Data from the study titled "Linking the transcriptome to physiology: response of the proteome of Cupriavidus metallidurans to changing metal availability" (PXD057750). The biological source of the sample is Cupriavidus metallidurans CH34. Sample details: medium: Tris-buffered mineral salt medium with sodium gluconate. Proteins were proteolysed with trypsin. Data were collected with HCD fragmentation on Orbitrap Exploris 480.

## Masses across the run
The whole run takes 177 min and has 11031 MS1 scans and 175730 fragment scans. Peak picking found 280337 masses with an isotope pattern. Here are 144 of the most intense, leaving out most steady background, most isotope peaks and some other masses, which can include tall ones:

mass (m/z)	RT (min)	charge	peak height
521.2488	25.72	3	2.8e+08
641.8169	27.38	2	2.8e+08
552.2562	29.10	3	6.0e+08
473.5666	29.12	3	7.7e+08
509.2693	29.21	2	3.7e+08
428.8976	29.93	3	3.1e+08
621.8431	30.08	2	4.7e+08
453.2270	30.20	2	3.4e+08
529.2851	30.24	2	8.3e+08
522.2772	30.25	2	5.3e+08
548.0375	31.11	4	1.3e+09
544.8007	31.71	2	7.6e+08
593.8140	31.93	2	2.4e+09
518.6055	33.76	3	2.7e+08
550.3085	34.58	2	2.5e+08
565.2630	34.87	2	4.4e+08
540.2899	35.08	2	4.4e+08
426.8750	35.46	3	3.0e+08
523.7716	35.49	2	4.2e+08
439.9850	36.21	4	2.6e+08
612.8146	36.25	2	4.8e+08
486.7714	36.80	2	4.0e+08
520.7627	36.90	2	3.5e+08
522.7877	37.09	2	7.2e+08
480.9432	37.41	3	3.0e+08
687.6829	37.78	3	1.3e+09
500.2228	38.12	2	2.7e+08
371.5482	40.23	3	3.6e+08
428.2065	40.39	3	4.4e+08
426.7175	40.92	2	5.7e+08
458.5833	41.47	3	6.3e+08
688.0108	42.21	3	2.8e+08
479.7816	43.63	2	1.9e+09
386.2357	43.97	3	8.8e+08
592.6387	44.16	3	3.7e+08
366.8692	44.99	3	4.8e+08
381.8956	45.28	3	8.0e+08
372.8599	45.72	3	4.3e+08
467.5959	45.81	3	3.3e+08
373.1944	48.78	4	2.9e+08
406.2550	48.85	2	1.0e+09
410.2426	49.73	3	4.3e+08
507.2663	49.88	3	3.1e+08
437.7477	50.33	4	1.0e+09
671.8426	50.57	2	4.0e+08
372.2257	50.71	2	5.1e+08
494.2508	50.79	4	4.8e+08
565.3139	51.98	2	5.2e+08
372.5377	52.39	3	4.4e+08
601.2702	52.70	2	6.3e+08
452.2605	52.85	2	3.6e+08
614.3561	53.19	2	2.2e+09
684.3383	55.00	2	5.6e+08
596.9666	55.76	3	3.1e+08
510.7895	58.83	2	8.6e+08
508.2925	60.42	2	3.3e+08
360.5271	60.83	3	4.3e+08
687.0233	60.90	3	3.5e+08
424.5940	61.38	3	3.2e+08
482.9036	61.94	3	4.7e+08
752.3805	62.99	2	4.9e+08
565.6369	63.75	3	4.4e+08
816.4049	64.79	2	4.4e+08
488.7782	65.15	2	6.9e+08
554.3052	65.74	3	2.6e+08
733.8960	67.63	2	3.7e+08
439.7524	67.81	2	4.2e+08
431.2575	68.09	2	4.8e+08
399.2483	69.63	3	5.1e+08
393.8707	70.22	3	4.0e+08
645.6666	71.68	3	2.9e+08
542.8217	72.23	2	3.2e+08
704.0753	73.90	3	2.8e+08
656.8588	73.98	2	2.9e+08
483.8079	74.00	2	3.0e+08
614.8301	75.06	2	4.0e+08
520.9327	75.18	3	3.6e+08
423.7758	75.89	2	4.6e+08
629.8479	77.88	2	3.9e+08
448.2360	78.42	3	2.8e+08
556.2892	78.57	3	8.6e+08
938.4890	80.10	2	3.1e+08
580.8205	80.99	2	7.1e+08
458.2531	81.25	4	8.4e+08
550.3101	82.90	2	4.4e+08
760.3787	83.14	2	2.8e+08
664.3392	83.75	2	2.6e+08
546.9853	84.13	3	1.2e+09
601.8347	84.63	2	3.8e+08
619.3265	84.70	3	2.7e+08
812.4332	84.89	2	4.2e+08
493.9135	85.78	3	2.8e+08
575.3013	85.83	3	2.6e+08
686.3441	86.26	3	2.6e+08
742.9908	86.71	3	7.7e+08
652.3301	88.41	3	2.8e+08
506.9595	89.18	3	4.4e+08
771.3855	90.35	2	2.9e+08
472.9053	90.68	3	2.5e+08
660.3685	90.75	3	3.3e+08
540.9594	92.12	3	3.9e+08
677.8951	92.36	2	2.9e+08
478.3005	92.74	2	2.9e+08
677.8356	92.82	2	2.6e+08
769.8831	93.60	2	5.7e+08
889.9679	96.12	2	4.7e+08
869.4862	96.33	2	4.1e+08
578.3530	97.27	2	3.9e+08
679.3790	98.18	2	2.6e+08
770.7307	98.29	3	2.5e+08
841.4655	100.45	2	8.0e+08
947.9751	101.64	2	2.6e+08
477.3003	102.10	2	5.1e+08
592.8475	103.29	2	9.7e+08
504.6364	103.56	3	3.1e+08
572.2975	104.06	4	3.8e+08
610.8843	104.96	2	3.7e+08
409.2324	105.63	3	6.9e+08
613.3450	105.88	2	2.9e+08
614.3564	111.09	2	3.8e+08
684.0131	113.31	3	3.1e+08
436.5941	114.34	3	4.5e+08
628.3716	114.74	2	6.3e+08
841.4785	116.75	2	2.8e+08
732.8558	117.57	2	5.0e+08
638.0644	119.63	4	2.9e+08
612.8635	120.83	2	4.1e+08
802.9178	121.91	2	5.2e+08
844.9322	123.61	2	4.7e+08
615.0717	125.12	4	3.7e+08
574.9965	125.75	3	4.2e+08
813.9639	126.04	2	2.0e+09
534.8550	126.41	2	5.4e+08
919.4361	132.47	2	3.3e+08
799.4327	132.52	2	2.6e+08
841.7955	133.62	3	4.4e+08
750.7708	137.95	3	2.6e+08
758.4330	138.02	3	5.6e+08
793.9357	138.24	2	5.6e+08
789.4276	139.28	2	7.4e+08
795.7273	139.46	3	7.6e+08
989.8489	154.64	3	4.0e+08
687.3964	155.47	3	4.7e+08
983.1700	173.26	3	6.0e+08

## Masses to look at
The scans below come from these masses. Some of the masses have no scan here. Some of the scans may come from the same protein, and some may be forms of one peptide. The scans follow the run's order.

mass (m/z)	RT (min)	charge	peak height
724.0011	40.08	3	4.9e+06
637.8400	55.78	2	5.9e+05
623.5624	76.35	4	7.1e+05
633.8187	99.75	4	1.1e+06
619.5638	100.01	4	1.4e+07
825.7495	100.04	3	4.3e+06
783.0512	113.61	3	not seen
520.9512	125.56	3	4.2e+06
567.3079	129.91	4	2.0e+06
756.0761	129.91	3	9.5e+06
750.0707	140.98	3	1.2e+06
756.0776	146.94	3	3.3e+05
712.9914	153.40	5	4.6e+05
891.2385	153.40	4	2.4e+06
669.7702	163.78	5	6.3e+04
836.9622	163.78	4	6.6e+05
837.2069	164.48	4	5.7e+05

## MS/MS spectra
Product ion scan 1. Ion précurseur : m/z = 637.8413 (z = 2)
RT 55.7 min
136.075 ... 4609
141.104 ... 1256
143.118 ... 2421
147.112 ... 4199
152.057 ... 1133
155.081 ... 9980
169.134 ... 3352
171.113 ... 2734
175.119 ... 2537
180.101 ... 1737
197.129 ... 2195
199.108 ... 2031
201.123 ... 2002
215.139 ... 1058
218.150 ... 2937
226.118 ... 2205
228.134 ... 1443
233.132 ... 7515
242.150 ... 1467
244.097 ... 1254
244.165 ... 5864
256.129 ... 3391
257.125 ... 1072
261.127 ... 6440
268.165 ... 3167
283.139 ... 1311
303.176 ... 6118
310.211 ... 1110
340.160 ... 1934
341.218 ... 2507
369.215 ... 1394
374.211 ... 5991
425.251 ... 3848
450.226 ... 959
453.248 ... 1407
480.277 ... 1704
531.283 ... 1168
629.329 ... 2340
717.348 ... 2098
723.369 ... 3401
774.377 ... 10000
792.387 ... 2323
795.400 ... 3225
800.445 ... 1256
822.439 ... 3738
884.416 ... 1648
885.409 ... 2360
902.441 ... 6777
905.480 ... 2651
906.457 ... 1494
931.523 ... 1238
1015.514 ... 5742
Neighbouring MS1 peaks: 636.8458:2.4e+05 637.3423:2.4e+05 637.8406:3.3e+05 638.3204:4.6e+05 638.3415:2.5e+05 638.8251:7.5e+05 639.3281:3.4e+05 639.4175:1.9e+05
Ranked matches:
* PGAGGIVGADYVAK (confidence 0.99)
Source protein: Extra-cytoplasmic Solute Receptor (bug, Q1LIS8)
Labelled peaks: b2 (155.081), Y immonium (136.075), y1 (147.112), a6 (425.251), y8 (822.439), y7 (723.369), b10 (795.400), y2 (218.150), IVGA internal (341.218), prec-NH3²⁺ (629.329), b3 (226.118), y2-NH3 (201.123), b5 (340.160), y4 (480.277), GGI internal (228.134), b6 (453.248), b4 (283.139)

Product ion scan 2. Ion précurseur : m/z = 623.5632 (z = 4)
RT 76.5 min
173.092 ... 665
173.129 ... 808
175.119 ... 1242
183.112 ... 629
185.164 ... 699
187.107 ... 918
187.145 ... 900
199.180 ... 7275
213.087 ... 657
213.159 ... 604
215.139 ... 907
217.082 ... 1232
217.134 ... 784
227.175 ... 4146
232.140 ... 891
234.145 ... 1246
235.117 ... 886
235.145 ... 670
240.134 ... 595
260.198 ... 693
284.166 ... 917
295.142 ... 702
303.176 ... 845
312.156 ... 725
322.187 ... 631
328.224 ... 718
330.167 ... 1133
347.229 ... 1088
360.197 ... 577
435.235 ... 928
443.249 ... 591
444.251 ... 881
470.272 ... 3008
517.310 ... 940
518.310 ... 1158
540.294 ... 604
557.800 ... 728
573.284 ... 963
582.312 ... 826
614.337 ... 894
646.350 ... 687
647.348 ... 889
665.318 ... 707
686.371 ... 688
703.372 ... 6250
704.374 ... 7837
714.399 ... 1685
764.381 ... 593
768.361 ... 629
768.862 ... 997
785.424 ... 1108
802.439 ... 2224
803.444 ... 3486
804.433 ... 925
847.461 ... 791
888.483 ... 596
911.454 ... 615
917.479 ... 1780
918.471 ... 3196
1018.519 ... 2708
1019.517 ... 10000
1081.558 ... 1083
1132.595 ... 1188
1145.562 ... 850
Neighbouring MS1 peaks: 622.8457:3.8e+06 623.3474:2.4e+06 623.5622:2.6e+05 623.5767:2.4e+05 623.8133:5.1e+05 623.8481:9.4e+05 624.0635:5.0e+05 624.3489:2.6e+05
Ranked matches:
* KQGGVPFATAGSGSTPHFVEEM[Oxidation]LK (confidence 0.90)
Source protein: Extra-cytoplasmic Solute Receptor (bug, Q1LIS8)
Labelled peaks: b5 (470.272), b7 (714.399), b8 (785.424), y9²⁺ (573.284), b9-NH3²⁺ (435.235), b6²⁺ (284.166), y9 (1145.562), y7-CH4SO (847.461), y5 (665.318), y2 (260.198), y7 (911.454), b2-NH3 (240.134), y6 (764.381)
Looks chimeric with: LLTDVGETLAGR (2+), giving y1 (175.119), b2 (227.175), y2 (232.140), y3 (303.176), b3 (328.224), b4 (443.249), y5 (517.310), y6 (646.350), y7 (703.372), y8 (802.439), y10 (1018.519)

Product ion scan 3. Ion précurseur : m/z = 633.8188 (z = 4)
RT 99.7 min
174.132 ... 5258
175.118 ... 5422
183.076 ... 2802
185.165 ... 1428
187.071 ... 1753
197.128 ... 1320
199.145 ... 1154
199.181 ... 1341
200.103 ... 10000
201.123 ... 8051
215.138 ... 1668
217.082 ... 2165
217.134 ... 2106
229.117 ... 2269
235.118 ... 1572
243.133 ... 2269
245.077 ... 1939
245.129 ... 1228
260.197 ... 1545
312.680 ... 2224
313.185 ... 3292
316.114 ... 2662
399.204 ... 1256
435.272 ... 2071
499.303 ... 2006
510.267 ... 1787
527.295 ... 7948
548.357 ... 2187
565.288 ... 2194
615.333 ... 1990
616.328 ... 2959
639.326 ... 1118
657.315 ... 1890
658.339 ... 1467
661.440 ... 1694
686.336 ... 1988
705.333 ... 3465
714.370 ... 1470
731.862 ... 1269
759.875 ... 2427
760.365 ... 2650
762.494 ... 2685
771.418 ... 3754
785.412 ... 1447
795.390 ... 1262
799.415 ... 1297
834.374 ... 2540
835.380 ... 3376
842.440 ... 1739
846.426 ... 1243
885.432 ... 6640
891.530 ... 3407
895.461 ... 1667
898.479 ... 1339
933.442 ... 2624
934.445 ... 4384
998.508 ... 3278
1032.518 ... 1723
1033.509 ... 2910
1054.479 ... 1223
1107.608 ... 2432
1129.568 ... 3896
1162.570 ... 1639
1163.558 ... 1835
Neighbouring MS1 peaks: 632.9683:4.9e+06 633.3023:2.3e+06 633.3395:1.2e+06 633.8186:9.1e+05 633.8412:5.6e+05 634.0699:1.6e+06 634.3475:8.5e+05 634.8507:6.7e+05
Ranked matches:
* K[Carbamidomethyl]QGGVPFATAGSGSTPHFVEEMLK (confidence 0.35)
* none of these (confidence 0.65)
Source protein: Extra-cytoplasmic Solute Receptor (bug, Q1LIS8), if the peptide is right
Labelled peaks: b5 (527.295), y9 (1129.568), b7 (771.418), y14²⁺ (759.875), b6²⁺ (312.680), y9²⁺ (565.288), a5 (499.303), b5-NH3 (510.267), b8 (842.440), y8 (1032.518), y7 (895.461), y2 (260.197), y15²⁺ (795.390)

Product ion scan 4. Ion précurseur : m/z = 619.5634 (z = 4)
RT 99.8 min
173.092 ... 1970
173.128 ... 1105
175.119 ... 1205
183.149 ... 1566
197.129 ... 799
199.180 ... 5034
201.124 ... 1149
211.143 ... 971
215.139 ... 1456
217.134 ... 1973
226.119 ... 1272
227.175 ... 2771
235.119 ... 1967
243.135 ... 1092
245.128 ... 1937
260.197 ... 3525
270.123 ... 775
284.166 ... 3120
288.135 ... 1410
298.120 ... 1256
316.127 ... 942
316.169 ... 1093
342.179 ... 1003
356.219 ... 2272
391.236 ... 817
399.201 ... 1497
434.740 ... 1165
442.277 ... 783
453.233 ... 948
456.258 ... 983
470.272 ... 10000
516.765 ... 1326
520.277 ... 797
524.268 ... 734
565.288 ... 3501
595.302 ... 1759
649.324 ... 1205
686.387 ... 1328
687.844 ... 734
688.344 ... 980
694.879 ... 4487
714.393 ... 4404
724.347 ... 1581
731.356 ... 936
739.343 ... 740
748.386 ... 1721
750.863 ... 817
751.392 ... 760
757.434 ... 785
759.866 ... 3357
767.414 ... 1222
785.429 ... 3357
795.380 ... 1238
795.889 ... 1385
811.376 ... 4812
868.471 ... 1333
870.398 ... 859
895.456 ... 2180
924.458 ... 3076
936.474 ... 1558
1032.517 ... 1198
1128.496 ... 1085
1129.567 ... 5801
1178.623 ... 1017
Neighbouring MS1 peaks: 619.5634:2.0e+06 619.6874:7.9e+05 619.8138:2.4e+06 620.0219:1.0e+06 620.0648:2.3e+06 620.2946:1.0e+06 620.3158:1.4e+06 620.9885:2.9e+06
Relative to scan 2, this peptide measures about 16.00 Da lighter. The peaks in common include that scan's b5, b6²⁺, b7, b8 and y2. Shifted by that mass, divided by the ion's charge: that scan's y5 to 649.324, y6 to 748.386, y7 to 895.456, y9 to 1129.567, y9²⁺ to 565.288.
Ranked matches:
* KQGGVPFATAGSGSTPHFVEEMLK (confidence 0.99)
Source protein: Extra-cytoplasmic Solute Receptor (bug, Q1LIS8)
Labelled peaks: b5 (470.272), y9 (1129.567), b7 (714.393), y2 (260.197), y9²⁺ (565.288), y14²⁺ (759.866), b8 (785.429), b6²⁺ (284.166), y7 (895.456), PF-CO internal (217.134), AT internal (173.092), PH internal (235.119), PF internal (245.128), y6 (748.386), y15²⁺ 13C (795.889), b9-H2O (868.471), y8²⁺ (516.765), y15²⁺ (795.380), b8-H2O (767.414), y5 (649.324), y8 (1032.517), b9-H2O²⁺ (434.740), QGGV internal (342.179), y12²⁺ 13C (688.344), y13²⁺ (731.356), y14-H2O²⁺ (750.863), y3 (391.236), VP internal (197.129), y4 (520.277), a8 (757.434), a5 (442.277), PHFVEE internal (739.343), y12²⁺ (687.844)

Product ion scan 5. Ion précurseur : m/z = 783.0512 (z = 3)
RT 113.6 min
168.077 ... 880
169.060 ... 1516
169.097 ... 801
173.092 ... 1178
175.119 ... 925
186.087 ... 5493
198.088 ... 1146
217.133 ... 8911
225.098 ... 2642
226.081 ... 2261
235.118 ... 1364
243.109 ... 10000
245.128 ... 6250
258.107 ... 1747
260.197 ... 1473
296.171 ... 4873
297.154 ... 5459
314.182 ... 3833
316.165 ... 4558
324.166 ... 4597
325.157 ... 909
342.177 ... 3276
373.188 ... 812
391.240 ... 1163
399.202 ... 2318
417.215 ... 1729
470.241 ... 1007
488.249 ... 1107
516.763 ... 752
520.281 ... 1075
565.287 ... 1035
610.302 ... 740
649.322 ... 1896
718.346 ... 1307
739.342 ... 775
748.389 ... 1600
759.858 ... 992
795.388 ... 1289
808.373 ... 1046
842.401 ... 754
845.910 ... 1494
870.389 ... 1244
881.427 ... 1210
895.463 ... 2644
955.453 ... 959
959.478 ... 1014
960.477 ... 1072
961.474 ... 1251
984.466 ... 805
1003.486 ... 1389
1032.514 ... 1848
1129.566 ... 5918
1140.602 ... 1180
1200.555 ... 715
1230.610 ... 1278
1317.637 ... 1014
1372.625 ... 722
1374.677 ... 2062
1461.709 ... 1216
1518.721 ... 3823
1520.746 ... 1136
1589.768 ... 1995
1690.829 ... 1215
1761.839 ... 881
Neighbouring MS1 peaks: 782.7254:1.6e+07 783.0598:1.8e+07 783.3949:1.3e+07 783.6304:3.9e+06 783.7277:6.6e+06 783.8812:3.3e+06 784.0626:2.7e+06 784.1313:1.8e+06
Compared with scan 4, the neutral mass is about 128.09 Da lighter. Recurring here: scan 4's y6, y7, y8, y8²⁺, y9, y9²⁺, y14²⁺ and y15²⁺. Shifted by that mass: scan 4's b5 to 342.177 (b4 here).
Ranked matches:
* QGGVPFATAGSGSTPHFVEEMLK (confidence 0.99)
Source protein: Extra-cytoplasmic Solute Receptor (bug, Q1LIS8)
Labelled peaks: b3 (243.109), PF-CO internal (217.133), PF internal (245.128), y9 (1129.566), b2 (186.087), b4-H2O (324.166), y5-H2O²⁺ (316.165), a4 (314.182), y14 (1518.721), b4 (342.177), y7 (895.463), b3-H2O (225.098), b3-NH3 (226.081), y12 (1374.677), y15 (1589.768), y5 (649.322), y8 (1032.514), PFAT internal (417.215), y6 (748.389), b2-NH3 (169.060), y16²⁺ (845.910), y2 (260.197), y19²⁺ (1003.486), PH internal (235.118), b16-NH3²⁺ (718.346), y15²⁺ (795.388), y10 (1230.610), y13 (1461.709), y16 (1690.829), y17²⁺ (881.427), AT internal (173.092), y3 (391.240), PFATA internal (488.249), y4 (520.281), y9²⁺ (565.287), y11 (1317.637), y14²⁺ (759.858), b11-H2O (955.453), y17 (1761.839), b2-H2O (168.077), PHFVEE internal (739.342), y8²⁺ (516.763), PHFVE internal (610.302), b14-H2O (1200.555)

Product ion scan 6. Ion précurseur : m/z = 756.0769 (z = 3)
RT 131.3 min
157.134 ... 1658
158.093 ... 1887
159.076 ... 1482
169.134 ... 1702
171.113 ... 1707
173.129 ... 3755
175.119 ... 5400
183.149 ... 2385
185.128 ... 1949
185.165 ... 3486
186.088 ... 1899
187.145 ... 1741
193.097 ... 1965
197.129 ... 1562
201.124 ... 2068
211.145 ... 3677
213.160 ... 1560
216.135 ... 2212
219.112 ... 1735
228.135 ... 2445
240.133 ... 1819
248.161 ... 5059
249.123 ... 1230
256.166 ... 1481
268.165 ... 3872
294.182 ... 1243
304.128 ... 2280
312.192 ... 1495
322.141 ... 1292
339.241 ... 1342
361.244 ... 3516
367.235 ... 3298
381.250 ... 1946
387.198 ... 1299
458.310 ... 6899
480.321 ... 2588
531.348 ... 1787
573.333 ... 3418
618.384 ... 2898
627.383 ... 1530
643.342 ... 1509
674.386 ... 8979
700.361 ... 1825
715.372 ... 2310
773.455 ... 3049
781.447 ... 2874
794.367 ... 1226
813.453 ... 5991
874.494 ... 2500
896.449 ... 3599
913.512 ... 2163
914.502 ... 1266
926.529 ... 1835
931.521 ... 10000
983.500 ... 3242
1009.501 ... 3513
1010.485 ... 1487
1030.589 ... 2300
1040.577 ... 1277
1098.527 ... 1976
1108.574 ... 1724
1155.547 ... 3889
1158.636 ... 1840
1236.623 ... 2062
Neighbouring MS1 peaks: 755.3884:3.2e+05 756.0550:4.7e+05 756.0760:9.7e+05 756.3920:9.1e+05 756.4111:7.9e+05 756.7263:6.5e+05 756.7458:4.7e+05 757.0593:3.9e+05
Ranked matches:
* SKPDGYTFLVGAVGTVTN[Deamidated]GLIR (confidence 0.99)
Source protein: Extra-cytoplasmic Solute Receptor (bug, Q1LIS8)
Labelled peaks: y9 (931.521), y6 (674.386), y4 (458.310), y1 (175.119), b18-NH3²⁺ (896.449), b9 (1009.501), y5 (573.333), y7 (773.455), y8 (874.494), VGA internal (228.135), y10 (1030.589), GYT-H2O internal (304.128), b2 (216.135), y9-H2O (913.512), b12 (1236.623), y1-NH3 (158.093), y12 (1158.636), b10 (1108.574), GYT internal (322.141), y9-NH3 (914.502)

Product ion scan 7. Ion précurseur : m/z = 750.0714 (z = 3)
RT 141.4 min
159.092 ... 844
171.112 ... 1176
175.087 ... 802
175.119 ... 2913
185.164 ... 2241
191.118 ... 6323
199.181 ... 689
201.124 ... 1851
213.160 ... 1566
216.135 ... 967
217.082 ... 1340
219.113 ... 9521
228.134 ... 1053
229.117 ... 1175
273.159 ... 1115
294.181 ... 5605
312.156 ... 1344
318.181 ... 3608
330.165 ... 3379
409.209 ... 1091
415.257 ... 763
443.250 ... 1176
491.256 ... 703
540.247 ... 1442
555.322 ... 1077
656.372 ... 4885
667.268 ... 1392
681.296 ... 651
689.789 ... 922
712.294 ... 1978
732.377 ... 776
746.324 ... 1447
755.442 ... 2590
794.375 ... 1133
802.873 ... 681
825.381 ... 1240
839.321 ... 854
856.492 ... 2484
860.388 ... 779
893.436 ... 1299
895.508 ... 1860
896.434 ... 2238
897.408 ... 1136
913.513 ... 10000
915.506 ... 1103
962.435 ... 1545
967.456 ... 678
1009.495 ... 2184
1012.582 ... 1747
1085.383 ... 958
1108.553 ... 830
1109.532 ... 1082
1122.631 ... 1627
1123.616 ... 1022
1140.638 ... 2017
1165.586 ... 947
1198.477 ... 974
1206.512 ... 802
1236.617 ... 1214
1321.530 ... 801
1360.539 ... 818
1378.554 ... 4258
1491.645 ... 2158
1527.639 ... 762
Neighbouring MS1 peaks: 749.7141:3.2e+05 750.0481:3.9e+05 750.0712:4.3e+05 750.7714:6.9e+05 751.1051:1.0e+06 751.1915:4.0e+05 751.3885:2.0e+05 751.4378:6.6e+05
Relative to scan 6, this peptide measures about 18.02 Da lighter. Shared peaks include that scan's b2, b9, b10, b12 and y1. Shifted by that mass: that scan's y5 to 555.322, y6 to 656.372, y7 to 755.442, y8 to 856.492, y9 to 913.513.
Ranked matches:
* SKPDGYTFLVGAVGTVTN[Ammonia-loss]GLIR (confidence 0.70)
* none of these (confidence 0.30)
Source protein: Extra-cytoplasmic Solute Receptor (bug, Q1LIS8), if the peptide is right
Labelled peaks: y9 (913.513), y6 (656.372), y1 (175.119), y7 (755.442), y8 (856.492), b9 (1009.495), y12 (1140.638), y9-H2O (895.508), y10 (1012.582), y12-H2O (1122.631), b12 (1236.617), y5 (555.322), VGA internal (228.134), y12-NH3 (1123.616), b2 (216.135), b11 (1165.586), b10 (1108.553)

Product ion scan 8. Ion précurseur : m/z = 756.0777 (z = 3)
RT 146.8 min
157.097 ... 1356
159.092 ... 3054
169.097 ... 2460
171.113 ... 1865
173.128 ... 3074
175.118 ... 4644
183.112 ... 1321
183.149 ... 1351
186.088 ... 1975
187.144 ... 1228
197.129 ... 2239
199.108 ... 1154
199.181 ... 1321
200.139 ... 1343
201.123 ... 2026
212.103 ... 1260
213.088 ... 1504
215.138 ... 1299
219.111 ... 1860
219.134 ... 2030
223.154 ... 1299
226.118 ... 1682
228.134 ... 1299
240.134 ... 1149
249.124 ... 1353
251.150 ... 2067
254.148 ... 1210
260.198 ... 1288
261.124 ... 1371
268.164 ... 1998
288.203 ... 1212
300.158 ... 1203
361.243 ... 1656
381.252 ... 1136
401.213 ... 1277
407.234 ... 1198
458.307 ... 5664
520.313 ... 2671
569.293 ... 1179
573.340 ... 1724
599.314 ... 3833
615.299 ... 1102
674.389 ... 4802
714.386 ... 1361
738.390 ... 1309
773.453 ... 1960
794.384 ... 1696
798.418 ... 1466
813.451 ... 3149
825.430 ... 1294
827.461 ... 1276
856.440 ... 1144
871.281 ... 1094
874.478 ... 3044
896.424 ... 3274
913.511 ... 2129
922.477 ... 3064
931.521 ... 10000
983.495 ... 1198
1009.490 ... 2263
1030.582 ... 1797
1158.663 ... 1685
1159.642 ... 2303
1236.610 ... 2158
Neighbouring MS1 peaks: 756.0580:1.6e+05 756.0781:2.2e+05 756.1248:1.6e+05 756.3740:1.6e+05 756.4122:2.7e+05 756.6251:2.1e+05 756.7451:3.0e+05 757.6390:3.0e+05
The same precursor as scan 6, but 16 min later. The peaks in common include scan 6's b12, y1, y4, y5, y6, y7, y9 and y10.
Ranked matches:
* SKPDGYTFLVGAVGTVTN[Deamidated]GLIR (confidence 0.99)
Source protein: Extra-cytoplasmic Solute Receptor (bug, Q1LIS8)
Labelled peaks: y9 (931.521), y4 (458.307), y6 (674.389), y1 (175.118), b8 (896.424), b9 (1009.490), b12 (1236.610), y9-H2O (913.511), y7 (773.453), y10 (1030.582), y5 (573.340), y12 (1158.663), b3²⁺ (157.097), b15-H2O²⁺ (738.390), VGA internal (228.134), y2 (288.203), b2-NH3 (199.108)

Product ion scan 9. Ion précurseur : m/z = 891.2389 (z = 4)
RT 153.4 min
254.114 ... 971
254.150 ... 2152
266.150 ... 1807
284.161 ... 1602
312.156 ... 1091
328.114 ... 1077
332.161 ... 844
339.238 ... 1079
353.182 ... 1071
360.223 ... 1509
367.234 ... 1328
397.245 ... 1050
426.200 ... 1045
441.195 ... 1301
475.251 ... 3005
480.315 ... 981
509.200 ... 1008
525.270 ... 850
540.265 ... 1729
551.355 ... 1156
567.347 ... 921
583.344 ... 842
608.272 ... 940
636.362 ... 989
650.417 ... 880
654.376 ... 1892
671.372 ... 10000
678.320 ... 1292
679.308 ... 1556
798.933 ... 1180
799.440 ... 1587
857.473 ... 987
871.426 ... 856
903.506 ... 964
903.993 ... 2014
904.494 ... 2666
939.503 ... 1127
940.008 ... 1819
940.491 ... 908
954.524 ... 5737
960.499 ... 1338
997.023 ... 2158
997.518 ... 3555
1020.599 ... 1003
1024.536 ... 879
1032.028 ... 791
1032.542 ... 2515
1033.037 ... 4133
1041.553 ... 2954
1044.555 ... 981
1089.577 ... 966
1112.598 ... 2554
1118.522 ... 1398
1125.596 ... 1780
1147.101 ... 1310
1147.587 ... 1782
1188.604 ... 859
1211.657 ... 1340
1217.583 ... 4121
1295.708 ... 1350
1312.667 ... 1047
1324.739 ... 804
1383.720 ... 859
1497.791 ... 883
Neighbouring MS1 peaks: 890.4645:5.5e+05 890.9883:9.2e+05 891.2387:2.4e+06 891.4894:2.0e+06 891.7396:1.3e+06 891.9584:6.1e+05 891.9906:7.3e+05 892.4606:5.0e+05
Ranked matches: unidentified

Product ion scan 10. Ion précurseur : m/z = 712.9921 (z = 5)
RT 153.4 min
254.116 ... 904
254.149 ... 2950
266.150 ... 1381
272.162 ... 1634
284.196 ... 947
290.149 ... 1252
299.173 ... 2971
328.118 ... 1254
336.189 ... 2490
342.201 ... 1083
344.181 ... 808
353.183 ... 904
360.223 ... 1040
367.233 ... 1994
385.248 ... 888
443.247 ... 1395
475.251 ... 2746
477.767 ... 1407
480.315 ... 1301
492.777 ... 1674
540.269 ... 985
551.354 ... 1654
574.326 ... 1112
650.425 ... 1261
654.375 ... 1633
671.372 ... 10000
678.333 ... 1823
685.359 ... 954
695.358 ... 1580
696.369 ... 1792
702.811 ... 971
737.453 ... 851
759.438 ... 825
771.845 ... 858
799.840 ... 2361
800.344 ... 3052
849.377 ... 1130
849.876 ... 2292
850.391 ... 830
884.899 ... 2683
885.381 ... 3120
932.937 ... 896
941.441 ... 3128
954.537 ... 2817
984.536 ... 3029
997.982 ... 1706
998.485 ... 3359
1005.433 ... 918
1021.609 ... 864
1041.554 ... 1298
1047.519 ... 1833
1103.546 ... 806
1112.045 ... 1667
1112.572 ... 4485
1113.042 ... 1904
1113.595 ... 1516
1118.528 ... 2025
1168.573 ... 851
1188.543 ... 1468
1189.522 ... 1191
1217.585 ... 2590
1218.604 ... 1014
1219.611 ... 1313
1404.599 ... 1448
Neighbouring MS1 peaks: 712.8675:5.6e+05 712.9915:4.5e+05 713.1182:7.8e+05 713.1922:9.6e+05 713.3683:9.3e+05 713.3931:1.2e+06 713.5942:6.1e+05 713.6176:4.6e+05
Ranked matches:
* SKMPYAPDDLVPVGLIAVSPSVIVASPSVPVN[Deamidated]NVK (confidence 0.70)
* SKMPYAPDDLVPVGLIAVSPSVIVASPSVPVNN[Deamidated]VK (confidence 0.10)
* none of these (confidence 0.20)
These differ only in where the modification sits.
Source protein: Extra-cytoplasmic Solute Receptor (bug, Q1LIS8), if the peptide is right
Labelled peaks (first sequence): y6 (671.372), y11 (1112.572), PVG internal (254.149), y9 (954.537), y4 (475.251), b11 (1217.585), y6²⁺ (336.189), b10 (1118.528), PVGL internal (367.233), b6 (678.333), PVGLIA internal (551.354), y13-NH3²⁺ (654.375), y9²⁺ (477.767), PVGLI internal (480.315), y10 (1041.554), y5 (574.326), y3 (360.223), PDDLV internal (540.269), GLI internal (284.196), b9 (1005.433)

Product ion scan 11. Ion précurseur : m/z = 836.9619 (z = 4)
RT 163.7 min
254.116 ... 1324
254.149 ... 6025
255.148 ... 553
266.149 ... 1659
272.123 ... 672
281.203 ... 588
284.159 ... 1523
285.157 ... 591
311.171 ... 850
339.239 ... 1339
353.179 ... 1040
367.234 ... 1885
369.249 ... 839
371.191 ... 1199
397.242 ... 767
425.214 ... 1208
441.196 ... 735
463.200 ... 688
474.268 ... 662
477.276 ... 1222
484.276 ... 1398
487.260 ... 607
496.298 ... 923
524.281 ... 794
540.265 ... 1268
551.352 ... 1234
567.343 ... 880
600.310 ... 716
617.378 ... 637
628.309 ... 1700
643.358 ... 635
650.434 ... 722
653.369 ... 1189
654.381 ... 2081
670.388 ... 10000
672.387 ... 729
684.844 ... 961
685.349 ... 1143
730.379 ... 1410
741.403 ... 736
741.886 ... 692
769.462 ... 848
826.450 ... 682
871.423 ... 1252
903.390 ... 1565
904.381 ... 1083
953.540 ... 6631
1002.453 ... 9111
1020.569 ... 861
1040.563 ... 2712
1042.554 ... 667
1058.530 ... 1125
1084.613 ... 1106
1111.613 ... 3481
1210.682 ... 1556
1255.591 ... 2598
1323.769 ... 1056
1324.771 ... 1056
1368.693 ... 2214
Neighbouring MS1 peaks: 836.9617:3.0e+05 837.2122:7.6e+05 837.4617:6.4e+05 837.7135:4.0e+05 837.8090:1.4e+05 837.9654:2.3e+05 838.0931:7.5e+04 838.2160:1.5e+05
Ranked matches:
* MPYAPDDLVPVGLIAVSPSVIVASPSVPVNNVK (confidence 0.90)
Source protein: Extra-cytoplasmic Solute Receptor (bug, Q1LIS8)
Labelled peaks: y6 (670.388), b9 (1002.453), y9 (953.540), PVG internal (254.149), y11 (1111.613), y10 (1040.563), b12 (1255.591), b13 (1368.693), PVGL internal (367.234), VSP-H2O internal (266.149), b8 (903.390), y12 (1210.682), VSP internal (284.159), SPS-H2O internal (254.116), PDDLV internal (540.265), PVGLIA internal (551.352), y9²⁺ (477.276), PVNN internal (425.214), VSPS internal (371.191), y6-NH3 (653.369), y13 (1323.769), y13 13C (1324.771), PVN internal (311.171), y7 (769.462), PVNNV internal (524.281), PSVI internal (397.242), PDDL internal (441.196), b4 (463.200), SPS internal (272.123), y4 (474.268)

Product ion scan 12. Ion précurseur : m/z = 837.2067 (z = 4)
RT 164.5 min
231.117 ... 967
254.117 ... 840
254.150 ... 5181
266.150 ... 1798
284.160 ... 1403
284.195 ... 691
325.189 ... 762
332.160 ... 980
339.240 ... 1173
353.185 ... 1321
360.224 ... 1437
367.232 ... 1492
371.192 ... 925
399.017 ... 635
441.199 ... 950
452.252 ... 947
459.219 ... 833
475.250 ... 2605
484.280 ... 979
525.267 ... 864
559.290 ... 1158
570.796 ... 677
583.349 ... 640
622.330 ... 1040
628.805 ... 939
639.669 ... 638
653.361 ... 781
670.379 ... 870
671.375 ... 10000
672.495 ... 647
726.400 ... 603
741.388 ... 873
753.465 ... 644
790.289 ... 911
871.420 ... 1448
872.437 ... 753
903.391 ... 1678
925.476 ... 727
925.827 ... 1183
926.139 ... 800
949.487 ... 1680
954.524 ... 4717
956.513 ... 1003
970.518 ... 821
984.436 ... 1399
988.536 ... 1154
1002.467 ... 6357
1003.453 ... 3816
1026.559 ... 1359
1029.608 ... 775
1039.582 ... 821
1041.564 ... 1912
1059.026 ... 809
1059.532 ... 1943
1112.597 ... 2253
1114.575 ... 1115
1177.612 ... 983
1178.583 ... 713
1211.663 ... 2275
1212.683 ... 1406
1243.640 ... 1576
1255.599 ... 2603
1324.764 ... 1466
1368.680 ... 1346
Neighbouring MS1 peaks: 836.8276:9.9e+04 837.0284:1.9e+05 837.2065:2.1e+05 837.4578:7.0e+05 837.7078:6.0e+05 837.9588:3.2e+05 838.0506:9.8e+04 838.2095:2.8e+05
Compared with scan 11, this peptide measures about 0.98 Da heavier. Shared peaks include scan 11's b8, b9, b12 and b13. Shifted by that mass: that scan's y4 to 475.250, y6 to 671.375, y9 to 954.524, y10 to 1041.564, y11 to 1112.597.
Ranked matches:
* MPYAPDDLVPVGLIAVSPSVIVASPSVPVN[Deamidated]NVK (confidence 0.85)
* none of these (confidence 0.15)
Source protein: Extra-cytoplasmic Solute Receptor (bug, Q1LIS8)
Labelled peaks: y6 (671.375), b9 (1002.467), PVG internal (254.150), y9 (954.524), y4 (475.250), b12 (1255.599), y12 (1211.663), y11 (1112.597), y10 (1041.564), VSP-H2O internal (266.150), b8 (903.391), PVGL internal (367.232), y13 (1324.764), y3 (360.224), VSP internal (284.160), b9-H2O (984.436), b13 (1368.680), PYA internal (332.160), PDDL internal (441.199), VSPS internal (371.192), PVN[Deamidated]NV internal (525.267), GLI internal (284.195)

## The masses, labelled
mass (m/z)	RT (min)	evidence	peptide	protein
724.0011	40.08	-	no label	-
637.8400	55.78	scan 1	PGAGGIVGADYVAK	bug
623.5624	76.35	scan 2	KQGGVPFATAGSGSTPHFVEEM[Oxidation]LK	bug
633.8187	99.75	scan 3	K[Carbamidomethyl]QGGVPFATAGSGSTPHFVEEMLK (only a guess)	bug, if the peptide is right
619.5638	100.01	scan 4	KQGGVPFATAGSGSTPHFVEEMLK	bug
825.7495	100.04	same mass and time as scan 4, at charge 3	KQGGVPFATAGSGSTPHFVEEMLK	bug
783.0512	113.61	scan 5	QGGVPFATAGSGSTPHFVEEMLK	bug
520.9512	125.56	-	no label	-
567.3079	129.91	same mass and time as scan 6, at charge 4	SKPDGYTFLVGAVGTVTN[Deamidated]GLIR	bug
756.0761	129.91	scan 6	SKPDGYTFLVGAVGTVTN[Deamidated]GLIR	bug
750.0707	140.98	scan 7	SKPDGYTFLVGAVGTVTN[Ammonia-loss]GLIR (uncertain)	bug, if the peptide is right
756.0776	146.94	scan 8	SKPDGYTFLVGAVGTVTN[Deamidated]GLIR	bug
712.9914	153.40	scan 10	SKMPYAPDDLVPVGLIAVSPSVIVASPSVPVN[Deamidated]NVK (uncertain)	bug, if the peptide is right
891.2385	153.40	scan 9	no label	-
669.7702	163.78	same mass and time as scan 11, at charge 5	MPYAPDDLVPVGLIAVSPSVIVASPSVPVNNVK	bug
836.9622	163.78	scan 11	MPYAPDDLVPVGLIAVSPSVIVASPSVPVNNVK	bug
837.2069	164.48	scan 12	MPYAPDDLVPVGLIAVSPSVIVASPSVPVN[Deamidated]NVK	bug

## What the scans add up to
- Scans 1, 2, 4, 5, 6, 8, 11 and 12: 5 peptides of Extra-cytoplasmic Solute Receptor (bug, Q1LIS8). These scans cover residues 72-107, 110-142 and 150-173 of its 323 residues. Scans 3, 7 and 10 may belong here too.